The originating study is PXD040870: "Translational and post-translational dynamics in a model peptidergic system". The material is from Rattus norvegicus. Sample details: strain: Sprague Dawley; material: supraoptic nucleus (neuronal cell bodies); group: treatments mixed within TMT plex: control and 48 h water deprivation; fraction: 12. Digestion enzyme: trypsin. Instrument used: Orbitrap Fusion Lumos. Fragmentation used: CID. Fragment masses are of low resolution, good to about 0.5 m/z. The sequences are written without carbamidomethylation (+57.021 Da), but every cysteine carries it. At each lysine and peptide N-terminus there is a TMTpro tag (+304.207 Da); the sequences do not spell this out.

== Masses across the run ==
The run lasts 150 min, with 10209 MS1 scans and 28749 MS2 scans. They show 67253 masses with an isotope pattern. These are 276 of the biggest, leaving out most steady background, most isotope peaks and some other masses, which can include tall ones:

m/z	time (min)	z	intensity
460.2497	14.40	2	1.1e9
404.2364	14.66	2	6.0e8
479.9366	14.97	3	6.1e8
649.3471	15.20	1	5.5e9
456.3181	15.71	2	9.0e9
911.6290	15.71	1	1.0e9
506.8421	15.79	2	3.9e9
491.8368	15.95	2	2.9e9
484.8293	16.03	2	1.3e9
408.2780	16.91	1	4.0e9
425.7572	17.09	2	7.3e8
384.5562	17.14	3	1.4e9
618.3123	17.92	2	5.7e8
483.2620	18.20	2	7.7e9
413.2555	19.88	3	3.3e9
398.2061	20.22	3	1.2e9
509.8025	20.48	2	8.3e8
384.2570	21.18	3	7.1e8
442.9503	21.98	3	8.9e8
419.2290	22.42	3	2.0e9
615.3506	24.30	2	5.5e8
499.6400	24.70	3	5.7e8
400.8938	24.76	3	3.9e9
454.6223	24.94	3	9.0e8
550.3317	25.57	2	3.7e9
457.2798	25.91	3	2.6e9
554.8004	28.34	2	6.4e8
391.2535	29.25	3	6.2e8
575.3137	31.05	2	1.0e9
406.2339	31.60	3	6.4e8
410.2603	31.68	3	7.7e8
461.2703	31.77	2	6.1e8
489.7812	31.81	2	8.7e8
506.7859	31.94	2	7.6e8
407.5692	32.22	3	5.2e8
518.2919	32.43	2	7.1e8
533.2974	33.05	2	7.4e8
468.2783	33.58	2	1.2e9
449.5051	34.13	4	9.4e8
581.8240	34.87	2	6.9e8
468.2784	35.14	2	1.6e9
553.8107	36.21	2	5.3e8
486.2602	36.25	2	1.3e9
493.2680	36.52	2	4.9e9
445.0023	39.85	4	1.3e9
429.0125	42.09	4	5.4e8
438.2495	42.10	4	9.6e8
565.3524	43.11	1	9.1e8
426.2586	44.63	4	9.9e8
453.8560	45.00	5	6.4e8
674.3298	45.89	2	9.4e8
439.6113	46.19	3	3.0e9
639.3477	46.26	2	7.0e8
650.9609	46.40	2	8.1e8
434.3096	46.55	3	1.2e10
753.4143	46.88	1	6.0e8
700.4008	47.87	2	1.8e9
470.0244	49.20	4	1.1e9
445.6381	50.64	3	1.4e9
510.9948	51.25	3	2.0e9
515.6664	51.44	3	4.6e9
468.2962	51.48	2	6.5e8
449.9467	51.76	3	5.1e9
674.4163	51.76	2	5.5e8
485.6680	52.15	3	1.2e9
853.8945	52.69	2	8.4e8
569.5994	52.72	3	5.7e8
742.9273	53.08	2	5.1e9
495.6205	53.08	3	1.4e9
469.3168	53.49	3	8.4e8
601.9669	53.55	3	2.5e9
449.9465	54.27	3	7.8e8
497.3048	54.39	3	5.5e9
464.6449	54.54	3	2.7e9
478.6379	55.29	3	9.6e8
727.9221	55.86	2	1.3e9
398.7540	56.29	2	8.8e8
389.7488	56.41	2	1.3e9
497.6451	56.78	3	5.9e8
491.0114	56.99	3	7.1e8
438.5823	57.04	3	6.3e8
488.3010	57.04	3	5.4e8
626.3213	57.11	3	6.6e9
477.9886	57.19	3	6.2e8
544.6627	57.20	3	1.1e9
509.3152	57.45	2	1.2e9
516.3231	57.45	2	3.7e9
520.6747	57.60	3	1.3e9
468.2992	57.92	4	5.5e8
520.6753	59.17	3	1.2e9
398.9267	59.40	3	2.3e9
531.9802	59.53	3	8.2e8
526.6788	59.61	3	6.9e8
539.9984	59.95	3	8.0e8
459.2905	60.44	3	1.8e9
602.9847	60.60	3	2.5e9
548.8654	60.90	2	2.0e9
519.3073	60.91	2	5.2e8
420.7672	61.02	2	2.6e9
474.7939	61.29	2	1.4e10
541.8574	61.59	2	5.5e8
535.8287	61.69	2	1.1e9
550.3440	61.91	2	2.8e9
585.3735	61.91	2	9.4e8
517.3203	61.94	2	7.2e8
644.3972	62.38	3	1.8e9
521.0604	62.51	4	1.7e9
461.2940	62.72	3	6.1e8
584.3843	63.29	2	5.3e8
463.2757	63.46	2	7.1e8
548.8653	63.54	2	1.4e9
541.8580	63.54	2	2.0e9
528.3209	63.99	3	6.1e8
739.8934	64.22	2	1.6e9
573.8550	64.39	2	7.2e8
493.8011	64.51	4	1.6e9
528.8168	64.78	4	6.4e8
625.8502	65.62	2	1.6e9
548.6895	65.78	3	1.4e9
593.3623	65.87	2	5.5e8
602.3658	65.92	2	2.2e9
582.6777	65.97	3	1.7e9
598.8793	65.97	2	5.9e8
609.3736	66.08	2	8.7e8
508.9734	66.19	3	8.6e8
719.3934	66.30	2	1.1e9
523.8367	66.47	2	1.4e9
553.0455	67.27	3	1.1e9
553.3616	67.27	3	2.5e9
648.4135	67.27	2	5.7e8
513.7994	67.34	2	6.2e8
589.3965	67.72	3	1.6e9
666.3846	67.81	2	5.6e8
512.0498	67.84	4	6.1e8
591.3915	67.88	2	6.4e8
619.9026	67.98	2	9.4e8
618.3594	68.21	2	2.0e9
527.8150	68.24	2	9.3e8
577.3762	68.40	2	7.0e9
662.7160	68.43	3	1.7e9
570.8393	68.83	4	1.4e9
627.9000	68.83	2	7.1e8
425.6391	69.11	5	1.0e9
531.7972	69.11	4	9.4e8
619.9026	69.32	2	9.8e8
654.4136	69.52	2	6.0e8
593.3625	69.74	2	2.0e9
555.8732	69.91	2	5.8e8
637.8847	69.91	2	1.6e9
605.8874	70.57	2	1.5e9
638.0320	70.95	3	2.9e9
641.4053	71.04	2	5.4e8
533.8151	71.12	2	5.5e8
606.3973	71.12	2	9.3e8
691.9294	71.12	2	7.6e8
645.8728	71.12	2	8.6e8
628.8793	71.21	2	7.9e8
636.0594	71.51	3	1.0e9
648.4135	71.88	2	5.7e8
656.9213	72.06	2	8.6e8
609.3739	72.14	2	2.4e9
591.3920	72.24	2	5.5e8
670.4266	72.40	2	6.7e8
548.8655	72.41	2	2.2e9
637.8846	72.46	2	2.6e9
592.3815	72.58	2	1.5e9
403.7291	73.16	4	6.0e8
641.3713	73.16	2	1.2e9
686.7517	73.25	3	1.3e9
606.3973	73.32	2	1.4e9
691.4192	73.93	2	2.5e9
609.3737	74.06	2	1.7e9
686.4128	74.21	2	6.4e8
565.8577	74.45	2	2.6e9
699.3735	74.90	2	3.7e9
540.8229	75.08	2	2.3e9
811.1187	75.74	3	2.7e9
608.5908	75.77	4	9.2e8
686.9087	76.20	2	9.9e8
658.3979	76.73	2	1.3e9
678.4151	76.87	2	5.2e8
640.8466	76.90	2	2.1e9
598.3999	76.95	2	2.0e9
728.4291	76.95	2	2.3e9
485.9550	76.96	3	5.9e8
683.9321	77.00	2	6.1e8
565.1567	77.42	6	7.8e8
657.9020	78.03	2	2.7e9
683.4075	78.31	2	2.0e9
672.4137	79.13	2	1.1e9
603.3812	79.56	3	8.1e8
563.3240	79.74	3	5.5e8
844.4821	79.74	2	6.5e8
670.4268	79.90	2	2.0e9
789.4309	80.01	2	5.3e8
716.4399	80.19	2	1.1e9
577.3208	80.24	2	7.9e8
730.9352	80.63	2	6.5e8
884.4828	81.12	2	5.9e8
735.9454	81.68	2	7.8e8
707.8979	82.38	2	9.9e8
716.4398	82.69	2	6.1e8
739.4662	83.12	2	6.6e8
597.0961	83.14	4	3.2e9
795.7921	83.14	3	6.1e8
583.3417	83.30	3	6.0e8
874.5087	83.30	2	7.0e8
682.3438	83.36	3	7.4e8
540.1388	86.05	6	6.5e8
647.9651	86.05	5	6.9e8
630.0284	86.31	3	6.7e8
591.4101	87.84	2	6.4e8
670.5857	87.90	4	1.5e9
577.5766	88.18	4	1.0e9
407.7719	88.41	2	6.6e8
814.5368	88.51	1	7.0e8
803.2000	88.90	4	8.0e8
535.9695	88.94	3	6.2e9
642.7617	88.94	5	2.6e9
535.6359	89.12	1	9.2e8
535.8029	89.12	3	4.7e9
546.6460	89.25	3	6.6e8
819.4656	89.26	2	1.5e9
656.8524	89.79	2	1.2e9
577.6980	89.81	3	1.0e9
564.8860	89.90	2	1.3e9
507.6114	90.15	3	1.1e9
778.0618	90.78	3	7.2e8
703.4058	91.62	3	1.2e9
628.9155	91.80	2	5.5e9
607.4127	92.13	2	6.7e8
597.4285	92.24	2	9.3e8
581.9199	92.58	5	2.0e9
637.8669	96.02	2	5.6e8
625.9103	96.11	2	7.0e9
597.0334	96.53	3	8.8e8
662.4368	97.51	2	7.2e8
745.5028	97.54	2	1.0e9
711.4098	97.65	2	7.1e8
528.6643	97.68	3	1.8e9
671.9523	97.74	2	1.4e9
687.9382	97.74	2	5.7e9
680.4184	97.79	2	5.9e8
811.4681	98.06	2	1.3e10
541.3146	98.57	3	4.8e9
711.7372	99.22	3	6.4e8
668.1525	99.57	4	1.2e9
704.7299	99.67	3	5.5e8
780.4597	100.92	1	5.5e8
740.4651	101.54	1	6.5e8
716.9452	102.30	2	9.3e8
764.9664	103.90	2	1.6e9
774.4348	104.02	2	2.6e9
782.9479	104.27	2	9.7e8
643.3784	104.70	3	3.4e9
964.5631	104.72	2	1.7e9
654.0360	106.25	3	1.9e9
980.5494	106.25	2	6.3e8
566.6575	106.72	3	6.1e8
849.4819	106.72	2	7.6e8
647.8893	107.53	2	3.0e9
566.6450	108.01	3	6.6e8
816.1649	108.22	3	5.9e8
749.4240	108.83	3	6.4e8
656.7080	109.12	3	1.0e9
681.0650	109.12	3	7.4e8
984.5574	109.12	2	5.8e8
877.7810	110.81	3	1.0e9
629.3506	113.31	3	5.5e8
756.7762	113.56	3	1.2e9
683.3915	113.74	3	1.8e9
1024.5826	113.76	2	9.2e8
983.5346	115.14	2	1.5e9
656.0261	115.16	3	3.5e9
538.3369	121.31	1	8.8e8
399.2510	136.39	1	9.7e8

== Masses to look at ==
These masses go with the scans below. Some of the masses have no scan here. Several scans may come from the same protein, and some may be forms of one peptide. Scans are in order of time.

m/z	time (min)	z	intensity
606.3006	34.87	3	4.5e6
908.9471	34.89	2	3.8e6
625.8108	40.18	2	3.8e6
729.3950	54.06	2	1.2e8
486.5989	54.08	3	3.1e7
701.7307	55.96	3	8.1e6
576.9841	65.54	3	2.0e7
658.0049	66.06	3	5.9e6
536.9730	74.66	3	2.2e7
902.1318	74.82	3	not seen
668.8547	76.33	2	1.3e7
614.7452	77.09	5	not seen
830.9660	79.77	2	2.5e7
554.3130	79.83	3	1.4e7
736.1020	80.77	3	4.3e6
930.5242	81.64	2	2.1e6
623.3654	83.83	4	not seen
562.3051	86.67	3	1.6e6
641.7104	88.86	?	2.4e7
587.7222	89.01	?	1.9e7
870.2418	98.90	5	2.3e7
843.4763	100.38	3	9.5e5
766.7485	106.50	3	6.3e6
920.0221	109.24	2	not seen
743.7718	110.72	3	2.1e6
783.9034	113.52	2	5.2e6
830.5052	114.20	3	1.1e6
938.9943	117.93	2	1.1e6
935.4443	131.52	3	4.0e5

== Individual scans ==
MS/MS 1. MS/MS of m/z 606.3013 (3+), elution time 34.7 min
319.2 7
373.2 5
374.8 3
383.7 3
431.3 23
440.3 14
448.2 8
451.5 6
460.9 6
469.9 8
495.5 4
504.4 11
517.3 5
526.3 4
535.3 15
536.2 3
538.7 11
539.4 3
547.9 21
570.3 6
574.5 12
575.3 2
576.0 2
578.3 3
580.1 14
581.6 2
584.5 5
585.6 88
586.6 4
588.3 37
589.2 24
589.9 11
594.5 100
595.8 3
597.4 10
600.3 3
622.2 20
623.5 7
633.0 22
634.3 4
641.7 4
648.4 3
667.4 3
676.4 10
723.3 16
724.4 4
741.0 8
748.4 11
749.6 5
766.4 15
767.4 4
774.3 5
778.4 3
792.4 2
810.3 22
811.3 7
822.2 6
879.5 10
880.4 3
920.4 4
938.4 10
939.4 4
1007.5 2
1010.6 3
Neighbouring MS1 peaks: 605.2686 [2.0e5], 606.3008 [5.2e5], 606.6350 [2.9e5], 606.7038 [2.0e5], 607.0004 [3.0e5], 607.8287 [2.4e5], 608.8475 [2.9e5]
Ions assigned: y3 319.2, y4 448.2, y5 535.3, y6 622.2, y7 723.3, y8 810.3, y9 938.4, y10^2+ 526.3, b5 766.4, b6 879.5, b6^2+ 440.3, b7 1007.5, b7^2+ 504.4, b8^2+ 547.9, b13^2+ 778.4, y8-H2O 792.4, b5-H2O 748.4, b8-H2O^2+ 538.7, b10-H2O^2+ 633.0, b11-H2O^2+ 676.4, b12-H2O^2+ 741.0, a3 594.5, y5 M+1 536.2, y7 M+1 724.4, b5 M+1 767.4, y8 M+1 811.3, b6 M+1 880.4, y9 M+1 939.4
What it could be: {"TTDGSLQSTSSEGSR": "99%"}
From: Fragile X messenger ribonucleoprotein 1 (Fmr1, Q80WE1)

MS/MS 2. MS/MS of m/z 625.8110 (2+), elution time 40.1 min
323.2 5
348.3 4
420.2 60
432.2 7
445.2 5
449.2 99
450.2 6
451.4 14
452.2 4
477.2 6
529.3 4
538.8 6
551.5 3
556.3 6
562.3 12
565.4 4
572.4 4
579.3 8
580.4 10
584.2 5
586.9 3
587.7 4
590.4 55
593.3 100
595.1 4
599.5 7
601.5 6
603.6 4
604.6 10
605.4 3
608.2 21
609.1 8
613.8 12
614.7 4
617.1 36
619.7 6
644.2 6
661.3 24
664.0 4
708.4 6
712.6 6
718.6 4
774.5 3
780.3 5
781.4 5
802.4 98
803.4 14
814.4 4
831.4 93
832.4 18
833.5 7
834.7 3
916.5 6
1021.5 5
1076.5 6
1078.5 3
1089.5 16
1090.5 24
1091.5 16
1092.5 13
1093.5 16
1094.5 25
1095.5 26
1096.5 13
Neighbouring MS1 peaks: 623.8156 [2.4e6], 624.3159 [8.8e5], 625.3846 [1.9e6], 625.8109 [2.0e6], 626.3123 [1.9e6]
Ions assigned: y3 449.2, y5 661.3, y7 831.4, b1 420.2, b2 477.2, b3 590.4, b5 802.4, b6 916.5, b7 1076.5, y3-NH3 432.2, y5-NH3 644.2, y7-NH3 814.4, b3-H2O 572.4, a3 562.3, precursor-H2O^2+ 617.1, y3 M+1 450.2, b5 M+1 803.4, y7 M+1 832.4
What it could be: {"DGLPDNCR": "99%"}
From: Trafficking protein particle complex subunit 8 (Trappc8, F1M9W9)

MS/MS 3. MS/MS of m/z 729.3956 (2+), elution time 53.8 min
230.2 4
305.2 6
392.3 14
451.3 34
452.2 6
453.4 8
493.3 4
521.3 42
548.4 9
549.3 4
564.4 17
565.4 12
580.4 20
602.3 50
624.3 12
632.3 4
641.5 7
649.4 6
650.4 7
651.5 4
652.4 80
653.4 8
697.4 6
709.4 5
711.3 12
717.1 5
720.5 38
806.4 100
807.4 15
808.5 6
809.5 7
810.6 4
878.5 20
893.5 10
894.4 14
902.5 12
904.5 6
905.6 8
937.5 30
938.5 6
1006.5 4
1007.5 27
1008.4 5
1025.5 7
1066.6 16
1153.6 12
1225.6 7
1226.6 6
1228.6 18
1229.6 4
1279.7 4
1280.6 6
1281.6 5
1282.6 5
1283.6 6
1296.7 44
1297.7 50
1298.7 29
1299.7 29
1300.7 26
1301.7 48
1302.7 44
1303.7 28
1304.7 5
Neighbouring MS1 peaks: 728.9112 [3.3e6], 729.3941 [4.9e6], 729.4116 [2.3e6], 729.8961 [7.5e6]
Ions assigned: y1 451.3, y2 580.4, y3 709.4, y4 806.4, y5 937.5, y6 1066.6, b1 392.3, b2 521.3, b3 652.4, b5 878.5, b6 1007.5, a2 493.3, a3 624.3, precursor-H2O^2+ 720.5, y1 M+1 452.2, b3 M+1 653.4, y4 M+1 807.4, y5 M+1 938.5, b6 M+1 1008.4
What it could be: {"SEMPEEK": "99%"}
From: Plasma membrane calcium-transporting ATPase 4 (Atp2b4, Q64542)

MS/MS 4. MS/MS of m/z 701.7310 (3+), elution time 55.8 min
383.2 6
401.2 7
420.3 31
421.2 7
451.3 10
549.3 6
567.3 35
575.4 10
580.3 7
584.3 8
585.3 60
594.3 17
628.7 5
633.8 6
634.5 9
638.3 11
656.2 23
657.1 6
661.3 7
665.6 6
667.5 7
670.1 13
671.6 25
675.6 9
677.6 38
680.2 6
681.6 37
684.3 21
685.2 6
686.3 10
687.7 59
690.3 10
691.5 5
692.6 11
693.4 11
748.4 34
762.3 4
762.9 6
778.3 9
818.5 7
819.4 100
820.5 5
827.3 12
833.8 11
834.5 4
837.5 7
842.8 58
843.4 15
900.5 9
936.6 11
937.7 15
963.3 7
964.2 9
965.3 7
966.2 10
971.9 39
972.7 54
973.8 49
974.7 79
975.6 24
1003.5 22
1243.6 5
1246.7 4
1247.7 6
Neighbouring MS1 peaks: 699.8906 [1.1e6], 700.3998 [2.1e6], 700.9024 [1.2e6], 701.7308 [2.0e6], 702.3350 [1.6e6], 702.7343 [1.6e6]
Ions assigned: y1 451.3, y2 580.3, y4 837.5, y5 936.6, y8^2+ 778.3, y9^2+ 842.8, b1 420.3, b2 549.3, b5^2+ 584.3, b6^2+ 633.8, b9^2+ 827.3, b5-H2O^2+ 575.4, b1 M+1 421.2
What it could be: {"N[+0.9840]EKGEVEQEK": "95%"}
From: Plasma membrane calcium-transporting ATPase 4 (Atp2b4, Q64542)

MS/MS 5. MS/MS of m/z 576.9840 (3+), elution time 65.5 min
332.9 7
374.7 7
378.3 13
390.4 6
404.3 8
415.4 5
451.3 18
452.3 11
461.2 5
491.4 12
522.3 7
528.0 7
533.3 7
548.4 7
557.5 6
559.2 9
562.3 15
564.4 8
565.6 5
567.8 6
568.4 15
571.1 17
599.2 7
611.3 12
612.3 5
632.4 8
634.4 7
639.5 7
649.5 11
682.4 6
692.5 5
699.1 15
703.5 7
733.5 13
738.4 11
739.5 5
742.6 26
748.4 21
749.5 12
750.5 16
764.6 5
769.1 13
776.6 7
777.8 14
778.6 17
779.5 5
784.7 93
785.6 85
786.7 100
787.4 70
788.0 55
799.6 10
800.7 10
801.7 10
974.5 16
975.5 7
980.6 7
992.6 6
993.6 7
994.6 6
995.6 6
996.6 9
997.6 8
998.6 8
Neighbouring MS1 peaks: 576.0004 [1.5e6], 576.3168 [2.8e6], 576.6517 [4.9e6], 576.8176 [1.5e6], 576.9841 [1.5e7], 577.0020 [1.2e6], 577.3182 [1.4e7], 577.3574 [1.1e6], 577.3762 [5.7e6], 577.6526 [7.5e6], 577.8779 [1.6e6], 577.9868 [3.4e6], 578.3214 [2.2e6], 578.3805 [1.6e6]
Ions assigned: y5 533.3, y6 634.4, y7 748.4, y7^2+ 374.7, y9 974.5, y11^2+ 639.5, b3^2+ 378.3, b5^2+ 491.4, b6^2+ 548.4, b8^2+ 649.5, b9^2+ 699.1, b10^2+ 742.6, b11^2+ 777.8, b3-NH3 738.4, b10-H2O^2+ 733.5, b11-H2O^2+ 769.1, precursor-H2O^3+ 571.1, b3-NH3 M+1 739.5, y7 M+1 749.5, y9 M+1 975.5
What it could be: {"FFRPENTTVSAR": "99%"}
From: Trafficking protein particle complex subunit 8 (Trappc8, F1M9W9)

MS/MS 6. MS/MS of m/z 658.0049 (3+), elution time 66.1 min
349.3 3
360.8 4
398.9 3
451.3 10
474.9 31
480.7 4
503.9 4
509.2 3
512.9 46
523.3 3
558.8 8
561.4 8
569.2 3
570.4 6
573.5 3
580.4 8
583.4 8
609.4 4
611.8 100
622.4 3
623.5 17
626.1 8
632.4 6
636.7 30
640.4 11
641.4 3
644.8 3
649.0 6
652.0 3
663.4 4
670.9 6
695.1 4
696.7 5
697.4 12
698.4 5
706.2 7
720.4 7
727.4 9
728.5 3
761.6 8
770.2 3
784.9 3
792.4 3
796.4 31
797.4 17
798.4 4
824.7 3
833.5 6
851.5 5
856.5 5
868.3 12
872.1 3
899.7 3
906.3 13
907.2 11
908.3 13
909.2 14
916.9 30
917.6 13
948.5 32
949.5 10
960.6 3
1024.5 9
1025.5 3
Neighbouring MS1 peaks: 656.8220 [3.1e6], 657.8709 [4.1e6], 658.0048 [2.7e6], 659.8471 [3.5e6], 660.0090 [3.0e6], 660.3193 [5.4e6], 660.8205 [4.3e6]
Ions assigned: y1 451.3, y2 580.4, y3 727.4, y4 856.5, y6 1024.5, y6^2+ 512.9, y7^2+ 570.4, b2 583.4, b3 720.4, b4 833.5, b5 948.5, b5^2+ 474.9, b6^2+ 523.3, b7^2+ 558.8, b8^2+ 623.5, y7-H2O^2+ 561.4, y3 M+1 728.5, b5 M+1 949.5, y6 M+1 1025.5
What it could be: {"YDHLDPAEM[+15.9949]EK": "99%"}
From: Heat shock 70 kDa protein 4L (Hspa4l, F7F2F3)

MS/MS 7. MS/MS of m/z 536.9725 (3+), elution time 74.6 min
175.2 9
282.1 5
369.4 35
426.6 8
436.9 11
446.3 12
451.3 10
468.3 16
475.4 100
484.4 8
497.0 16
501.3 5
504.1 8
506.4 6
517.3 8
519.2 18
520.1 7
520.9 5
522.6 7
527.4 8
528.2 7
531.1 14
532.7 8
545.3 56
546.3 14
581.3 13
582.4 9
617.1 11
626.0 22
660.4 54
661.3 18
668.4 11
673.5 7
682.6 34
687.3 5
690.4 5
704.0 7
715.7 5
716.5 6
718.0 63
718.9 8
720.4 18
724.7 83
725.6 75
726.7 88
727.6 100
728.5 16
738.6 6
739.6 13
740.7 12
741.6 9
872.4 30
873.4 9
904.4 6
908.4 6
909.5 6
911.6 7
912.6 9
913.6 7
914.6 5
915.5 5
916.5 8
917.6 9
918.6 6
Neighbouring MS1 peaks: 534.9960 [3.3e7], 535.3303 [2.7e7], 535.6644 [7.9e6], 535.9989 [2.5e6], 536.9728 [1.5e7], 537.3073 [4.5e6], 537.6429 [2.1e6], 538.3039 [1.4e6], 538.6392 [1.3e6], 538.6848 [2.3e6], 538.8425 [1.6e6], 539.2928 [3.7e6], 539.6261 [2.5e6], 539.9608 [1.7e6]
Ions assigned: y1 175.2, y4 446.3, y5 545.3, y6 660.4, y8 872.4, y8^2+ 436.9, b1 468.3, b2 581.3, b3^2+ 369.4, b5^2+ 475.4, b6^2+ 532.7, b8^2+ 626.0, b9^2+ 682.6, b10^2+ 718.0, b3-NH3 720.4, precursor-H2O^3+ 531.1, y5 M+1 546.3, y6 M+1 661.3, y8 M+1 873.4
What it could be: {"YLRPDDVSLAR": "99%"}
From: Importin 4 (Predicted), isoform CRA_b (Ipo4, A6KH24)

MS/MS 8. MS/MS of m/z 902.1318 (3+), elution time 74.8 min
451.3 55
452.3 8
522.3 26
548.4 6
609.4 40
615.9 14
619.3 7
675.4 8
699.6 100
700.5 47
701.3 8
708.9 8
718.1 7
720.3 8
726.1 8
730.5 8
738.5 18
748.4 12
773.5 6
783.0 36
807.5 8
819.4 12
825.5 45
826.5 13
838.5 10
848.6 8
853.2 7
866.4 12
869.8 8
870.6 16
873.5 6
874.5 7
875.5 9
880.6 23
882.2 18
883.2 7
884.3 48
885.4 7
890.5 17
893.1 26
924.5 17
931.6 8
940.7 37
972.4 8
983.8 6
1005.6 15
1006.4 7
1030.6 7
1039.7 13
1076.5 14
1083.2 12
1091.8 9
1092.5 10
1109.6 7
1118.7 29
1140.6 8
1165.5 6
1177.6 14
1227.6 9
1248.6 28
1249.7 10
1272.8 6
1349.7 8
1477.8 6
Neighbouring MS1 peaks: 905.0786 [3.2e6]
Ions assigned: y1 451.3, y2 522.3, y3 609.4, y4 738.5, y5 825.5, y6 924.5, y8 1140.6, y9 1227.6, b3 619.3, b4 748.4, b5 819.4, b7 1005.6, b8 1076.5, b9 1177.6, b10 1248.6, b11 1349.7, b11^2+ 675.4, b12 1477.8, b13^2+ 783.0, b16^2+ 940.7, b19^2+ 1092.5, y5-H2O 807.5, b10-H2O^2+ 615.9, b15-H2O^2+ 882.2, b16-H2O^2+ 931.6, b18-H2O^2+ 1039.7, b19-H2O^2+ 1083.2, b20-H2O^2+ 1118.7, a6 848.6, b12-H2O^2+ or b4-H2O 730.5, y1 M+1 452.3, b7 M+1 1006.4, b10 M+1 1249.7
What it could be: {"SNLEAGEATATQSSEVSESAK": "99%"}
From: PNMA family member 8A (Pnma8a, A0ABK0LV36)

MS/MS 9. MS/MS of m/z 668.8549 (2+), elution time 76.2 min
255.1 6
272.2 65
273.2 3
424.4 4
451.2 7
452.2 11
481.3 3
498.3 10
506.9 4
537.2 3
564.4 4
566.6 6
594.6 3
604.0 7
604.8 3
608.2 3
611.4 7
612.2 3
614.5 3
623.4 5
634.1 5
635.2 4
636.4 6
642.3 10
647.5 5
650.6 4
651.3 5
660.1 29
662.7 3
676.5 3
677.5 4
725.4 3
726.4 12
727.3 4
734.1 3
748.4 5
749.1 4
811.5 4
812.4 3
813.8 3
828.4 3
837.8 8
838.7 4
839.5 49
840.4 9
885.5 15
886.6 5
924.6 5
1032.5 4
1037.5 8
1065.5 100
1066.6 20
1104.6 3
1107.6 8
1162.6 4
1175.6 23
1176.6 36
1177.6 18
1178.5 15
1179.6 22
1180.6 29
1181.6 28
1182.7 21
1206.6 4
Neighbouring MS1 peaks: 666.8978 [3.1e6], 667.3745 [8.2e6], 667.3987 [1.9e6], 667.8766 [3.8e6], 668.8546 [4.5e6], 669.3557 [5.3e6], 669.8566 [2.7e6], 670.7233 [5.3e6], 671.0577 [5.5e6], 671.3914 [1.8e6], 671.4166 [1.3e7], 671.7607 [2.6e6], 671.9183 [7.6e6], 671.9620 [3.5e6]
Ions assigned: y2 272.2, y4 498.3, y5 611.4, y6 725.4, y7 885.5, b1 452.2, b3 726.4, b4 839.5, b6 1065.5, b7 1162.6, y2-NH3 255.1, y4-NH3 481.3, a1 424.4, a4 811.5, precursor-H2O^2+ 660.1, b3 M+1 727.3, b4 M+1 840.4, y7 M+1 886.6, b6 M+1 1066.6
What it could be: {"FCNLPEPR": "99%"}
From: Serotransferrin (Tf, P12346)

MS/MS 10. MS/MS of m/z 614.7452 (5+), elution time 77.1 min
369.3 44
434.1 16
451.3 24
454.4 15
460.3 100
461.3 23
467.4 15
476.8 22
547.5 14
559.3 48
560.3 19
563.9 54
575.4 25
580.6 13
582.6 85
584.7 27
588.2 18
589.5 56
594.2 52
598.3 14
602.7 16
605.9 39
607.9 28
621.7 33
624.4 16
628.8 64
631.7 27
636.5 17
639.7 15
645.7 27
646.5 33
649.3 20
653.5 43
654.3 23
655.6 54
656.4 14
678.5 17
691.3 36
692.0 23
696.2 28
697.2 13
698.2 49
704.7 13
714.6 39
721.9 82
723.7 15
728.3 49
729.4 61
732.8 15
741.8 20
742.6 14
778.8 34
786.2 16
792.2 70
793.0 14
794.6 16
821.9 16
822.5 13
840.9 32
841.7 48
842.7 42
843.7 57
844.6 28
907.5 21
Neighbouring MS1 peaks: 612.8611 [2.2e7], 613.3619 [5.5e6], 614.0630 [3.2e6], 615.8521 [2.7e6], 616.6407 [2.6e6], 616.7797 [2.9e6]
Ions assigned: y4 460.3, y5 559.3, y8 907.5, y11^2+ 589.5, y13^2+ 714.6, y14^2+ 794.6, y15^3+ 563.9, b1^2+ 369.3, b3^2+ 467.4, b5^2+ 582.6, b13^3+ 698.2, y4 M+1 461.3, y5 M+1 560.3
What it could be: {"KPVTEFATCHLAQAPNHVVVSR": "99%"}
From: Serotransferrin (Tf, P12346)

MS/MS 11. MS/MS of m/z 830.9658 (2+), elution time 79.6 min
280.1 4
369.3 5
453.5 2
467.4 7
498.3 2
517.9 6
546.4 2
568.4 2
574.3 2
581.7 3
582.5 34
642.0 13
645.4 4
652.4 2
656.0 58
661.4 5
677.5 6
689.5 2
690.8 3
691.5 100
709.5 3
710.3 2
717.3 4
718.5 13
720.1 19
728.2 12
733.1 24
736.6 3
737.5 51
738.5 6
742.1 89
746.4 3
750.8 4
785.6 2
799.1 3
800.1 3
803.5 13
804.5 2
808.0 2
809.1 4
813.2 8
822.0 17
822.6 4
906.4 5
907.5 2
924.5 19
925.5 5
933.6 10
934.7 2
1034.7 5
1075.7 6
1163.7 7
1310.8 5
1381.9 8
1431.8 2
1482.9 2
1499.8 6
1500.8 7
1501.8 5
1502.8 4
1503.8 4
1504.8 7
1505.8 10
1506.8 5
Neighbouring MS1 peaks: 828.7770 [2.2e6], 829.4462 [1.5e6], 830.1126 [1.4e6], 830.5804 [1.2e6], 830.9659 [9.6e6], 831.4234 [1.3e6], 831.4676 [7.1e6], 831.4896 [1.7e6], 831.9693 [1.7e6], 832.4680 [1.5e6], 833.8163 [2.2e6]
Ions assigned: y2 280.1, y4 498.3, y6 728.2, y8 924.5, b1 737.5, b3 933.6, b4 1034.7, b5 1163.7, b5^2+ 582.5, b6 1310.8, b6^2+ 656.0, b7 1381.9, b7^2+ 691.5, b8 1482.9, b8^2+ 742.1, y6-H2O 710.3, y8-H2O 906.4, b8-H2O^2+ 733.1, a1 709.5, precursor-H2O^2+ 822.0, b1 M+1 738.5, y8-H2O M+1 907.5, y8 M+1 925.5, b3 M+1 934.7
What it could be: {"KPVTEFATC": "99%"}
From: Serotransferrin (Tf, P12346)

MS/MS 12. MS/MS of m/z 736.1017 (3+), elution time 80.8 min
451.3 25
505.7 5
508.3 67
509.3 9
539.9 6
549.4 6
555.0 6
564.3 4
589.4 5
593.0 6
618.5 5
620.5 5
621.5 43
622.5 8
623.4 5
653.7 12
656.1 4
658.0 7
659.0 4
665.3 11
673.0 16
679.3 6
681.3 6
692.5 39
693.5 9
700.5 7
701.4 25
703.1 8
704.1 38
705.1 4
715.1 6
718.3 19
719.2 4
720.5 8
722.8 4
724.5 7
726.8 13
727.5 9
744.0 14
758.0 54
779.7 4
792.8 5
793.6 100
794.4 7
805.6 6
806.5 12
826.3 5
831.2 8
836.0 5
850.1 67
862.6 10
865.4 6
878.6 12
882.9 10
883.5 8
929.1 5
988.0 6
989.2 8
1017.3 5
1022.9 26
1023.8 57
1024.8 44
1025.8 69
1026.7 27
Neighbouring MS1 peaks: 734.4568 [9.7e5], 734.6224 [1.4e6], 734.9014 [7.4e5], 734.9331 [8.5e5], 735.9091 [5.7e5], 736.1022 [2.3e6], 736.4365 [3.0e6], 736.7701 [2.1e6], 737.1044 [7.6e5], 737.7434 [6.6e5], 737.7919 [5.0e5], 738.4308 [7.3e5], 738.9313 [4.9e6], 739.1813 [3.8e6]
Ions assigned: y1 451.3, y2 508.3, y3 621.5, y4 692.5, y5 805.6, y6 862.6, b6^2+ 673.0, b7^2+ 701.4, b8^2+ 758.0, b9^2+ 793.6, b10^2+ 850.1, b11^2+ 878.6, y11-NH3^2+ or y11-H2O^2+ 726.8, y2 M+1 509.3, y3 M+1 622.5, y4 M+1 693.5
What it could be: {"KLCSSCGLALGK": "99%"}
From: LIM and calponin homology domains 1 (Limch1, A0A8I5XVC5)

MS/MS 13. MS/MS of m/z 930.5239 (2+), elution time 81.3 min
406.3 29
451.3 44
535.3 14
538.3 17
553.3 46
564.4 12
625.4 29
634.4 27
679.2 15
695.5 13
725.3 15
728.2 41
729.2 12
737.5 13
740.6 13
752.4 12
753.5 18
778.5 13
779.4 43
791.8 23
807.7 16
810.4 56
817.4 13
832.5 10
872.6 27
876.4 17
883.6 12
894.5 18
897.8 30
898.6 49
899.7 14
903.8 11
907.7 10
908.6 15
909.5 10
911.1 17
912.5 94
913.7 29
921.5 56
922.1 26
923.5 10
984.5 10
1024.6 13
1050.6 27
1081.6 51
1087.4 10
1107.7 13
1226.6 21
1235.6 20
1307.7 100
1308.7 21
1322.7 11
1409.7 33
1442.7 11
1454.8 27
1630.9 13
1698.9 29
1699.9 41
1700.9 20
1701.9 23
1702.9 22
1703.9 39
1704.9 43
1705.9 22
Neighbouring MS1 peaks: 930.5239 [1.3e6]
Ions assigned: y1 451.3, y2 538.3, y3 625.4, y4 753.5, y5 810.4, y6 923.5, y7 1024.6, y8 1081.6, y10 1307.7, y11 1454.8, y11^2+ 728.2, b1 406.3, b2 553.3, b4 779.4, b7 1050.6, b8 1107.7, b9 1235.6, b10 1322.7, b11 1409.7, b2-H2O 535.3, precursor-H2O^2+ 921.5, y10 M+1 1308.7
What it could be: {"TFPEGTLGQSSK": "99%"}
From: GRB2-associated binding protein 1 (Gab1, A0ABK0M2Z7)

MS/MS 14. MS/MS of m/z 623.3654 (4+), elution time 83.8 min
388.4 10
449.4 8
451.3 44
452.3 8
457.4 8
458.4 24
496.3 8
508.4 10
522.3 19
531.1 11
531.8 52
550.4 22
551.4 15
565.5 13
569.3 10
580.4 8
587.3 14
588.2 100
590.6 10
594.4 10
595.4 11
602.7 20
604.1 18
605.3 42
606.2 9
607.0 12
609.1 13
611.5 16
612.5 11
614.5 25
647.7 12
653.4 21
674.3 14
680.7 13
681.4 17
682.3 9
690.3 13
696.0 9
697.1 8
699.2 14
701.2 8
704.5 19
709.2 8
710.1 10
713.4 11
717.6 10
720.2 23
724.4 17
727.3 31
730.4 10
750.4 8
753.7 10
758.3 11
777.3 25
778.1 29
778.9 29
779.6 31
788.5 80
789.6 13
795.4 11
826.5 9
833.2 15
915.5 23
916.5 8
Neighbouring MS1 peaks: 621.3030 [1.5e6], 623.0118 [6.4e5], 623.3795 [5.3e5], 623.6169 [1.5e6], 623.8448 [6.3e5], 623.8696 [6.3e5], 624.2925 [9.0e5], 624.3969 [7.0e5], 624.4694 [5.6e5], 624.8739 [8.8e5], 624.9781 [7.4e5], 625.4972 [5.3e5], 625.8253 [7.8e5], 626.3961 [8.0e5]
Ions assigned: y1 451.3, y2 550.4, y3 681.4, y5 915.5, y9^2+ 833.2, b2 569.3, b4 727.3, b5 826.5, b9^2+ 788.5, y5-H2O^2+ 449.4, b9-H2O^2+ 779.6, y1 M+1 452.3, y3 M+1 682.3, y5 M+1 916.5
What it could be: {"YTSAVSMVKPHMVK": "99%"}
From: Coenzyme Q-binding protein COQ10 homolog B, mitochondrial (Coq10a, A0A0G2JYY6)

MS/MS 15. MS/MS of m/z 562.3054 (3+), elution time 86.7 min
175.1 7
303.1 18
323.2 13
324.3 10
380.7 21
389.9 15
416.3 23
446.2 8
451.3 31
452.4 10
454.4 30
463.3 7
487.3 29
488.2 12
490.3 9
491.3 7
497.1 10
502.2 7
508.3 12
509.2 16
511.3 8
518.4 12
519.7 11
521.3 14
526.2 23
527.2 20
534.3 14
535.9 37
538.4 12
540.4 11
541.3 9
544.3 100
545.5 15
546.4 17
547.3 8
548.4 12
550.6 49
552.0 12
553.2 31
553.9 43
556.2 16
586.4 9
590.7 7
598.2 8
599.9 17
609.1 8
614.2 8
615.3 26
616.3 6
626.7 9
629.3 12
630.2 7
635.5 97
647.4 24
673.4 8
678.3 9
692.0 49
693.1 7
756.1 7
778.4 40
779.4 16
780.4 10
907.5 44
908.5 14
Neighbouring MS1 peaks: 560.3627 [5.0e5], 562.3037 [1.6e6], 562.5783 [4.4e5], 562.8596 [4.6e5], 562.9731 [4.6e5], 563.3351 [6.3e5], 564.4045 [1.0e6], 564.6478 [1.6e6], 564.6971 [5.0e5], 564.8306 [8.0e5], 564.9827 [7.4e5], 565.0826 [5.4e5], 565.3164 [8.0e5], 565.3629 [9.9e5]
Ions assigned: y1 175.1, y2 303.1, y3 416.3, y4 487.3, y5 615.3, b2 546.4, b3 647.4, b6^2+ 535.9, b7^2+ 599.9, b8^2+ 635.5, b9^2+ 692.0, b10^2+ 756.1, b3-H2O 629.3, a2 518.4, y6^2+ or b4^2+ 389.9, y7^2+ or b5^2+ 454.4, y6 or b4 778.4, b5 or y7 907.5, y4 M+1 488.2, b2 M+1 547.3, y5 M+1 616.3
What it could be: {"QLTMEYQALQR": "99%"}
From: Janus kinase and microtubule interacting protein 3 (Jakmip3, D3ZXX4)

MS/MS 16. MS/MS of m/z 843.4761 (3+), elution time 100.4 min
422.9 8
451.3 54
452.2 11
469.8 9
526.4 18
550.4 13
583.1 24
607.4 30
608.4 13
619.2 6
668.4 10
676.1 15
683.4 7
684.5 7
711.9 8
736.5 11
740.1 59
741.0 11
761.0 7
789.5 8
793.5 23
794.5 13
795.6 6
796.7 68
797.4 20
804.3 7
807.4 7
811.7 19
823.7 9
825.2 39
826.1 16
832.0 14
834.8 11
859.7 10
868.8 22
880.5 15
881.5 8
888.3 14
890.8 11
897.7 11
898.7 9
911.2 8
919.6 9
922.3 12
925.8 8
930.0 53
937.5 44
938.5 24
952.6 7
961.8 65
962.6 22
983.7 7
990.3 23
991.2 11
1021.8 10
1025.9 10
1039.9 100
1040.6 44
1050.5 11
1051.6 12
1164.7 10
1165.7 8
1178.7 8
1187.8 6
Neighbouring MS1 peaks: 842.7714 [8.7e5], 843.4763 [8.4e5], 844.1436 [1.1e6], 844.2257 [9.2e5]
Ions assigned: y1 451.3, y2 550.4, y3 607.4, y4 736.5, y5 793.5, y6 880.5, y7 937.5, y8 1050.5, y9 1178.7, y13^2+ 832.0, b7 1051.6, b7^2+ 526.4, b8 1164.7, b8^2+ 583.1, b9^2+ 676.1, b10^2+ 740.1, b11^2+ 796.7, b12^2+ 825.2, b13^2+ 868.8, b15^2+ 961.8, b16^2+ 990.3, b17^2+ 1039.9, b15-H2O^2+ 952.6, y1 M+1 452.2, y3 M+1 608.4, y5 M+1 794.5, y6 M+1 881.5, b8 M+1 1165.7
What it could be: {"HQPAEALIWQIGSGEGVK": "99%"}
From: Kinase suppressor of ras 1 (Ksr1, A0A8I6AAT0)

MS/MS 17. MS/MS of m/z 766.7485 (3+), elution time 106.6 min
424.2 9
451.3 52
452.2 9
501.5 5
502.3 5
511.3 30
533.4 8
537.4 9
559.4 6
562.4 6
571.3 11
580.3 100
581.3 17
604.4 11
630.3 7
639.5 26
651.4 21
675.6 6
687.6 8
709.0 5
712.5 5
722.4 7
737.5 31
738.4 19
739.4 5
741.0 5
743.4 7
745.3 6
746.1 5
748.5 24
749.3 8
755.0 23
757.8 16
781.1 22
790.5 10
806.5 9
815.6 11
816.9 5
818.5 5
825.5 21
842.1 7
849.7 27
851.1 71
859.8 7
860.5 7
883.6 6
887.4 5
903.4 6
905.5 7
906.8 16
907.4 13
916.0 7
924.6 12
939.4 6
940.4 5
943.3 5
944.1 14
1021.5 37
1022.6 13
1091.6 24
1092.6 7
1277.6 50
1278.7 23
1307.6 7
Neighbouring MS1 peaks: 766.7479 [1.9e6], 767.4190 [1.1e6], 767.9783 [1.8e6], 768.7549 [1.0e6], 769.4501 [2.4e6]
Ions assigned: y1 451.3, y2 580.3, y3 651.4, y4 738.4, y5 825.5, y7 1021.5, y7^2+ 511.3, y8^2+ 604.4, y10^2+ 741.0, y13^2+ 883.6, b2 533.4, b3 630.3, b5 818.5, b6 905.5, b7 1091.6, b8 1277.6, b8^2+ 639.5, b10^2+ 737.5, b11^2+ 781.1, y2-H2O 562.4, y6-NH3 907.4, y7-H2O^2+ 502.3, b6-H2O 887.4, b7-H2O^2+ 537.4, b12-H2O^2+ 815.6, b13-H2O^2+ 851.1, b14^2+ or y6 924.6, y1 M+1 452.2, y2 M+1 581.3, y4 M+1 739.4, y7 M+1 1022.6, b7 M+1 1092.6, b8 M+1 1278.7
What it could be: {"VEPSTSWWPVSSAEK": "99%"}
From: Integrin alpha-7 (Itga7, Q63258)

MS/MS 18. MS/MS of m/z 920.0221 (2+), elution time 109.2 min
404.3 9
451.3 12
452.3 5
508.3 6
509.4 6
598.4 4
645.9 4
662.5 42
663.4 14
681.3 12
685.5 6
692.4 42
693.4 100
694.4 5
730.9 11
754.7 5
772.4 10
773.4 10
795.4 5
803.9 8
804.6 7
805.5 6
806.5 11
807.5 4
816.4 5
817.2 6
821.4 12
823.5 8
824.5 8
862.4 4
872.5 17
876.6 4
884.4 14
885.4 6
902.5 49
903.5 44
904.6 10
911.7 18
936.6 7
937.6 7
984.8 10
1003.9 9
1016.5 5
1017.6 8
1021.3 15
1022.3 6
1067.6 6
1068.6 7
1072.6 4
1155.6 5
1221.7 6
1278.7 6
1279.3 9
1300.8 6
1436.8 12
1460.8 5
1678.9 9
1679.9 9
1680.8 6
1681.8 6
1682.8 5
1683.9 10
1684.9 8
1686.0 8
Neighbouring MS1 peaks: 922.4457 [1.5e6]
Ions assigned: y1 451.3, y2 598.4, y3 685.5, y4 772.4, y5 903.5, y6 1016.5, b1 404.3, b5 823.5, b6 936.6, b7 1067.6, b5-NH3 806.5, a5 795.4, b5-NH3 M+1 807.5, y5 M+1 904.6
What it could be: {"VNTGFLMSSFK": "99%"}
From: Arpin (Arpin, A6JC74)

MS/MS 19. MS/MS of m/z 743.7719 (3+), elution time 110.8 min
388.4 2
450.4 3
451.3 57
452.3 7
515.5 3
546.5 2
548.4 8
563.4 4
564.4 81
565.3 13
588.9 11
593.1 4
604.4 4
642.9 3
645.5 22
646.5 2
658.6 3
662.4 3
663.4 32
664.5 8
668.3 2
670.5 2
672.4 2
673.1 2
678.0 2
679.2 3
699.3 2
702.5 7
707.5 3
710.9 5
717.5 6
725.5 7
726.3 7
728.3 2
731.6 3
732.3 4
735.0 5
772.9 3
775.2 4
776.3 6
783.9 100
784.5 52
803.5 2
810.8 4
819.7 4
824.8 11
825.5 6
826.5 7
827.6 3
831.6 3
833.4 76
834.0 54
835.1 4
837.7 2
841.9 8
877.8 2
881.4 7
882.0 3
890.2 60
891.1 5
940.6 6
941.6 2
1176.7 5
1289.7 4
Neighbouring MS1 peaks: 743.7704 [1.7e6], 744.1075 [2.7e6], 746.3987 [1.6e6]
Ions assigned: y1 451.3, y2 564.4, y3 663.4, y4 826.5, y5 940.6, b3 604.4, b4 717.5, b5 831.6, b8 1176.7, b8^2+ 588.9, b9 1289.7, b9^2+ 645.5, b11^2+ 783.9, b12^2+ 833.4, b13^2+ 890.2, a5 803.5, b12-H2O^2+ or b12-NH3^2+ 824.8, y1 M+1 452.3, y2 M+1 565.3, y3 M+1 664.5, y4 M+1 827.6, y5 M+1 941.6
What it could be: {"SIVLNSEEINYVIK": "99%"}
From: Dihydroxyacetone phosphate acyltransferase (Gnpat, Q9ES71)

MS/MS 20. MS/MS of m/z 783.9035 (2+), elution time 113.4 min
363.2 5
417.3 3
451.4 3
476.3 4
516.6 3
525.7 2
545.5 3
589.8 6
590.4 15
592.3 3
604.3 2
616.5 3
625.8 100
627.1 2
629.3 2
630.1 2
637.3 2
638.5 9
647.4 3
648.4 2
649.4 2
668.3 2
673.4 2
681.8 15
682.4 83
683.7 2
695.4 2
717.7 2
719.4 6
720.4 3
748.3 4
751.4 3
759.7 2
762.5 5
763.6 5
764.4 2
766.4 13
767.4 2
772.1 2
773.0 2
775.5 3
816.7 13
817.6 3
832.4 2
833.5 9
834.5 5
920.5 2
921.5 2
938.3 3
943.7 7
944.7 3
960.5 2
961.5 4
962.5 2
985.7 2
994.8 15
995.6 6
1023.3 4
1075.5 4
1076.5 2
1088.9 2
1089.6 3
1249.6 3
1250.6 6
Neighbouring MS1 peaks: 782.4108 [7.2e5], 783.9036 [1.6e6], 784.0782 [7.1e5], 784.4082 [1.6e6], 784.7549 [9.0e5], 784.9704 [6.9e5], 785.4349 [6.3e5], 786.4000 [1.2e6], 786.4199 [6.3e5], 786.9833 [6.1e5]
Ions assigned: b5 762.5, b6 833.5, b10 1249.6, b6 M+1 834.5
What it could be: {"AASLDASEEALW": "80%"}
From: Long-chain-fatty-acid--CoA ligase ACSBG1 (Acsbg1, Q924N5), if the peptide is right

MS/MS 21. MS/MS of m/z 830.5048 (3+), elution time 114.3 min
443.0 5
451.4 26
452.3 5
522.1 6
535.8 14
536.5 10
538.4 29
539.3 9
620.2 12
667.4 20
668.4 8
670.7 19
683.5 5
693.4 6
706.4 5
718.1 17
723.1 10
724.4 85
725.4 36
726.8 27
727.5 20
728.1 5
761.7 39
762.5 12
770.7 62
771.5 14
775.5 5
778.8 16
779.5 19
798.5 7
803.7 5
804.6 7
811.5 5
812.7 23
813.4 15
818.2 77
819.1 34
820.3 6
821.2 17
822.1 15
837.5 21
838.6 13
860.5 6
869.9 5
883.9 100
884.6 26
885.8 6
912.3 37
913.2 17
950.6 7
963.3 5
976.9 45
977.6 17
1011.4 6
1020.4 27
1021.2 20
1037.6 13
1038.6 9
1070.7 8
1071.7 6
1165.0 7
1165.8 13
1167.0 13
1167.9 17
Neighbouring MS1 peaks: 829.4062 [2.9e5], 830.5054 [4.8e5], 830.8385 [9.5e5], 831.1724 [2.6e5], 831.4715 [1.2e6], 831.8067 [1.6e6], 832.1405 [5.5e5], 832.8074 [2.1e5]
Ions assigned: y1 451.4, y2 538.4, y3 667.4, y4 724.4, y5 837.5, y6 950.6, y7 1037.6, y12^2+ 803.7, b2^2+ 443.0, b3 1070.7, b3^2+ 535.8, b5^2+ 620.2, b6^2+ 670.7, b7^2+ 726.8, b8^2+ 770.7, b10^2+ 883.9, b11^2+ 912.3, b12^2+ 976.9, b13^2+ 1020.4, y4-H2O 706.4, b7-H2O^2+ 718.1, b9-H2O^2+ 818.2, y1 M+1 452.3, y2 M+1 539.3, y3 M+1 668.4, y4 M+1 725.4, y5 M+1 838.6, y7 M+1 1038.6, b3 M+1 1071.7
What it could be: {"KFWPATLSILGESK": "99%"}
From: Alsin (Als2, P0C5Y8)

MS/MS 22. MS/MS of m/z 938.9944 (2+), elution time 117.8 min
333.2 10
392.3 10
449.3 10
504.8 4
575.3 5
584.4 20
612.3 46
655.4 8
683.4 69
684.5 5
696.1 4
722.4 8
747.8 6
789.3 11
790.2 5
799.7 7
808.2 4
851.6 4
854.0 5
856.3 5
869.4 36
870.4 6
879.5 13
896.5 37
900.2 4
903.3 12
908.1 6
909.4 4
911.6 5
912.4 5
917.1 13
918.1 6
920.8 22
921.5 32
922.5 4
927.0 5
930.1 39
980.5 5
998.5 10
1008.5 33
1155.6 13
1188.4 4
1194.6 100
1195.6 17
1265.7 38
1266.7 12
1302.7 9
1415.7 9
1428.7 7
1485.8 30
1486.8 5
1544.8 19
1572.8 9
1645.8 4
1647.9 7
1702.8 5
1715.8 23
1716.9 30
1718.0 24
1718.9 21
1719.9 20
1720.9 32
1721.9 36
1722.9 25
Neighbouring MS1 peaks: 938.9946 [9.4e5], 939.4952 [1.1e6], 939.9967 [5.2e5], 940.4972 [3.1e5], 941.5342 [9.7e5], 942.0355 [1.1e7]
Ions assigned: y3 333.2, y5 575.3, y6 722.4, y7 869.4, y8 998.5, y10 1194.6, y11 1265.7, y12 1428.7, y13 1485.8, b1 392.3, b2 449.3, b3 612.3, b4 683.4, b6 879.5, b7 1008.5, b8 1155.6, b9 1302.7, b10 1415.7, b11 1544.8, b13 1702.8, y8-H2O 980.5, a3 584.4, a4 655.4, a6 851.6, precursor-H2O^2+ 930.1, b4 M+1 684.5, y7 M+1 870.4, y10 M+1 1195.6, y11 M+1 1266.7, y13 M+1 1486.8
What it could be: {"SGYAPVEFFLEGTR": "99%"}
From: Dihydroxyacetone phosphate acyltransferase (Gnpat, Q9ES71)

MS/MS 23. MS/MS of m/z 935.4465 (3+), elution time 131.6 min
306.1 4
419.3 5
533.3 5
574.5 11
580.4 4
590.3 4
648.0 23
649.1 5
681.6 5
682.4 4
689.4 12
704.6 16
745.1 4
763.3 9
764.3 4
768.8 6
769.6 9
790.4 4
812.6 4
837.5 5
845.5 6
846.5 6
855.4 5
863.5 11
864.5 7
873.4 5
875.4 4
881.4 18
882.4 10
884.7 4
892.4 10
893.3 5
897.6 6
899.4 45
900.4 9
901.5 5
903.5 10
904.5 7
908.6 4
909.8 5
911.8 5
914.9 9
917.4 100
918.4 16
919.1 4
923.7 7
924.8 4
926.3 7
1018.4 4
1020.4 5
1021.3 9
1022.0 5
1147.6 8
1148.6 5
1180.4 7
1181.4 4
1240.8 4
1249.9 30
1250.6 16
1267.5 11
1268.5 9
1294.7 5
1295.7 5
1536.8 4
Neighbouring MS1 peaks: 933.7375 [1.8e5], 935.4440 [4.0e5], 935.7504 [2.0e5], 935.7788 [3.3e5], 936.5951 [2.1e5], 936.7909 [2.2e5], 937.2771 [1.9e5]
Ions assigned: y2 306.1, y3 419.3, y4 533.3, y6 763.3, y7 892.4, y8 1020.4, y9 1180.4, y10 1267.5, b3 590.3, b4 689.4, b5 790.4, b6 903.5, b8 1147.6, b8^2+ 574.5, b9 1294.7, b9^2+ 648.0, b10^2+ 704.6, b11 1536.8, b11^2+ 768.8, b12^2+ 812.6, b15^2+ 1021.3, b19^2+ 1249.9, y7-NH3 875.4, y6 M+1 764.3, b6 M+1 904.5, b8 M+1 1148.6, y9 M+1 1181.4, y10 M+1 1268.5, b9 M+1 1295.7
What it could be: {"DGIVTLDEFLESCQEDDNIMR picked at isotope +1": "99%"}
From: A-type potassium channel modulatory protein KCNIP1 (Kcnip1, Q8R426)

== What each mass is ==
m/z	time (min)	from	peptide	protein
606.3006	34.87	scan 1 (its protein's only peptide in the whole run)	TTDGSLQSTSSEGSR	Fmr1 (rests on one peptide)
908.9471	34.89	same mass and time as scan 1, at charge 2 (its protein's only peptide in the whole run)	TTDGSLQSTSSEGSR	Fmr1 (rests on one peptide)
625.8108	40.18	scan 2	DGLPDNCR	Trappc8
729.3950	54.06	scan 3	SEMPEEK	Atp2b4
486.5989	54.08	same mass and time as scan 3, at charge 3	SEMPEEK	Atp2b4
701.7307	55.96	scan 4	N[+0.9840]EKGEVEQEK	Atp2b4
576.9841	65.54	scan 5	FFRPENTTVSAR	Trappc8
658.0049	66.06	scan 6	YDHLDPAEM[+15.9949]EK	Hspa4l
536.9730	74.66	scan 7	YLRPDDVSLAR	Ipo4
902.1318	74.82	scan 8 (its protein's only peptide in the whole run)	SNLEAGEATATQSSEVSESAK	Pnma8a (rests on one peptide)
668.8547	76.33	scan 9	FCNLPEPR	Tf
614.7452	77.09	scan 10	KPVTEFATCHLAQAPNHVVVSR	Tf
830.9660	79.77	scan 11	KPVTEFATC	Tf
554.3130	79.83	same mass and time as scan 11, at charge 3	KPVTEFATC	Tf
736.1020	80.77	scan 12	KLCSSCGLALGK	Limch1
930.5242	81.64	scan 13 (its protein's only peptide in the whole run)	TFPEGTLGQSSK	Gab1 (rests on one peptide)
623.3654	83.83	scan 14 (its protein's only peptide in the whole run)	YTSAVSMVKPHMVK	Coq10a (rests on one peptide)
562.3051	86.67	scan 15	QLTMEYQALQR	Jakmip3
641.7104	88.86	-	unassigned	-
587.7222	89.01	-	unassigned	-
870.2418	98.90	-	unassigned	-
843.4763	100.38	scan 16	HQPAEALIWQIGSGEGVK	Ksr1
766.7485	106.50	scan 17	VEPSTSWWPVSSAEK	Itga7
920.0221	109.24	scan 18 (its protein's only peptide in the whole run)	VNTGFLMSSFK	Arpin (rests on one peptide)
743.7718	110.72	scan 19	SIVLNSEEINYVIK	Gnpat
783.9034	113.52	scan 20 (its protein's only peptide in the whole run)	AASLDASEEALW (uncertain)	Acsbg1, if the peptide is right (rests on one peptide)
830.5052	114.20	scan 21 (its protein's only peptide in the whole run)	KFWPATLSILGESK	Als2 (rests on one peptide)
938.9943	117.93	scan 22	SGYAPVEFFLEGTR	Gnpat
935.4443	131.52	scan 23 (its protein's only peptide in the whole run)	DGIVTLDEFLESCQEDDNIMR picked at isotope +1	Kcnip1 (rests on one peptide)

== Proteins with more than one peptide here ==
- Scans 2 and 5: 2 peptides of Trafficking protein particle complex subunit 8 (Trappc8, F1M9W9). These scans cover residues 289-296 and 1294-1305 of its 1440 residues.
- Scans 3 and 4: 2 peptides of Plasma membrane calcium-transporting ATPase 4 (Atp2b4, Q64542). These scans cover residues 555-561 and 733-742 of its 1203 residues.
- Scans 9, 10 and 11: 3 peptides of Serotransferrin (Tf, P12346). These scans cover residues 155-162 and 588-609 of its 698 residues.
- Scans 19 and 22: 2 peptides of Dihydroxyacetone phosphate acyltransferase (Gnpat, Q9ES71). These scans cover residues 72-85 and 232-245 of its 678 residues.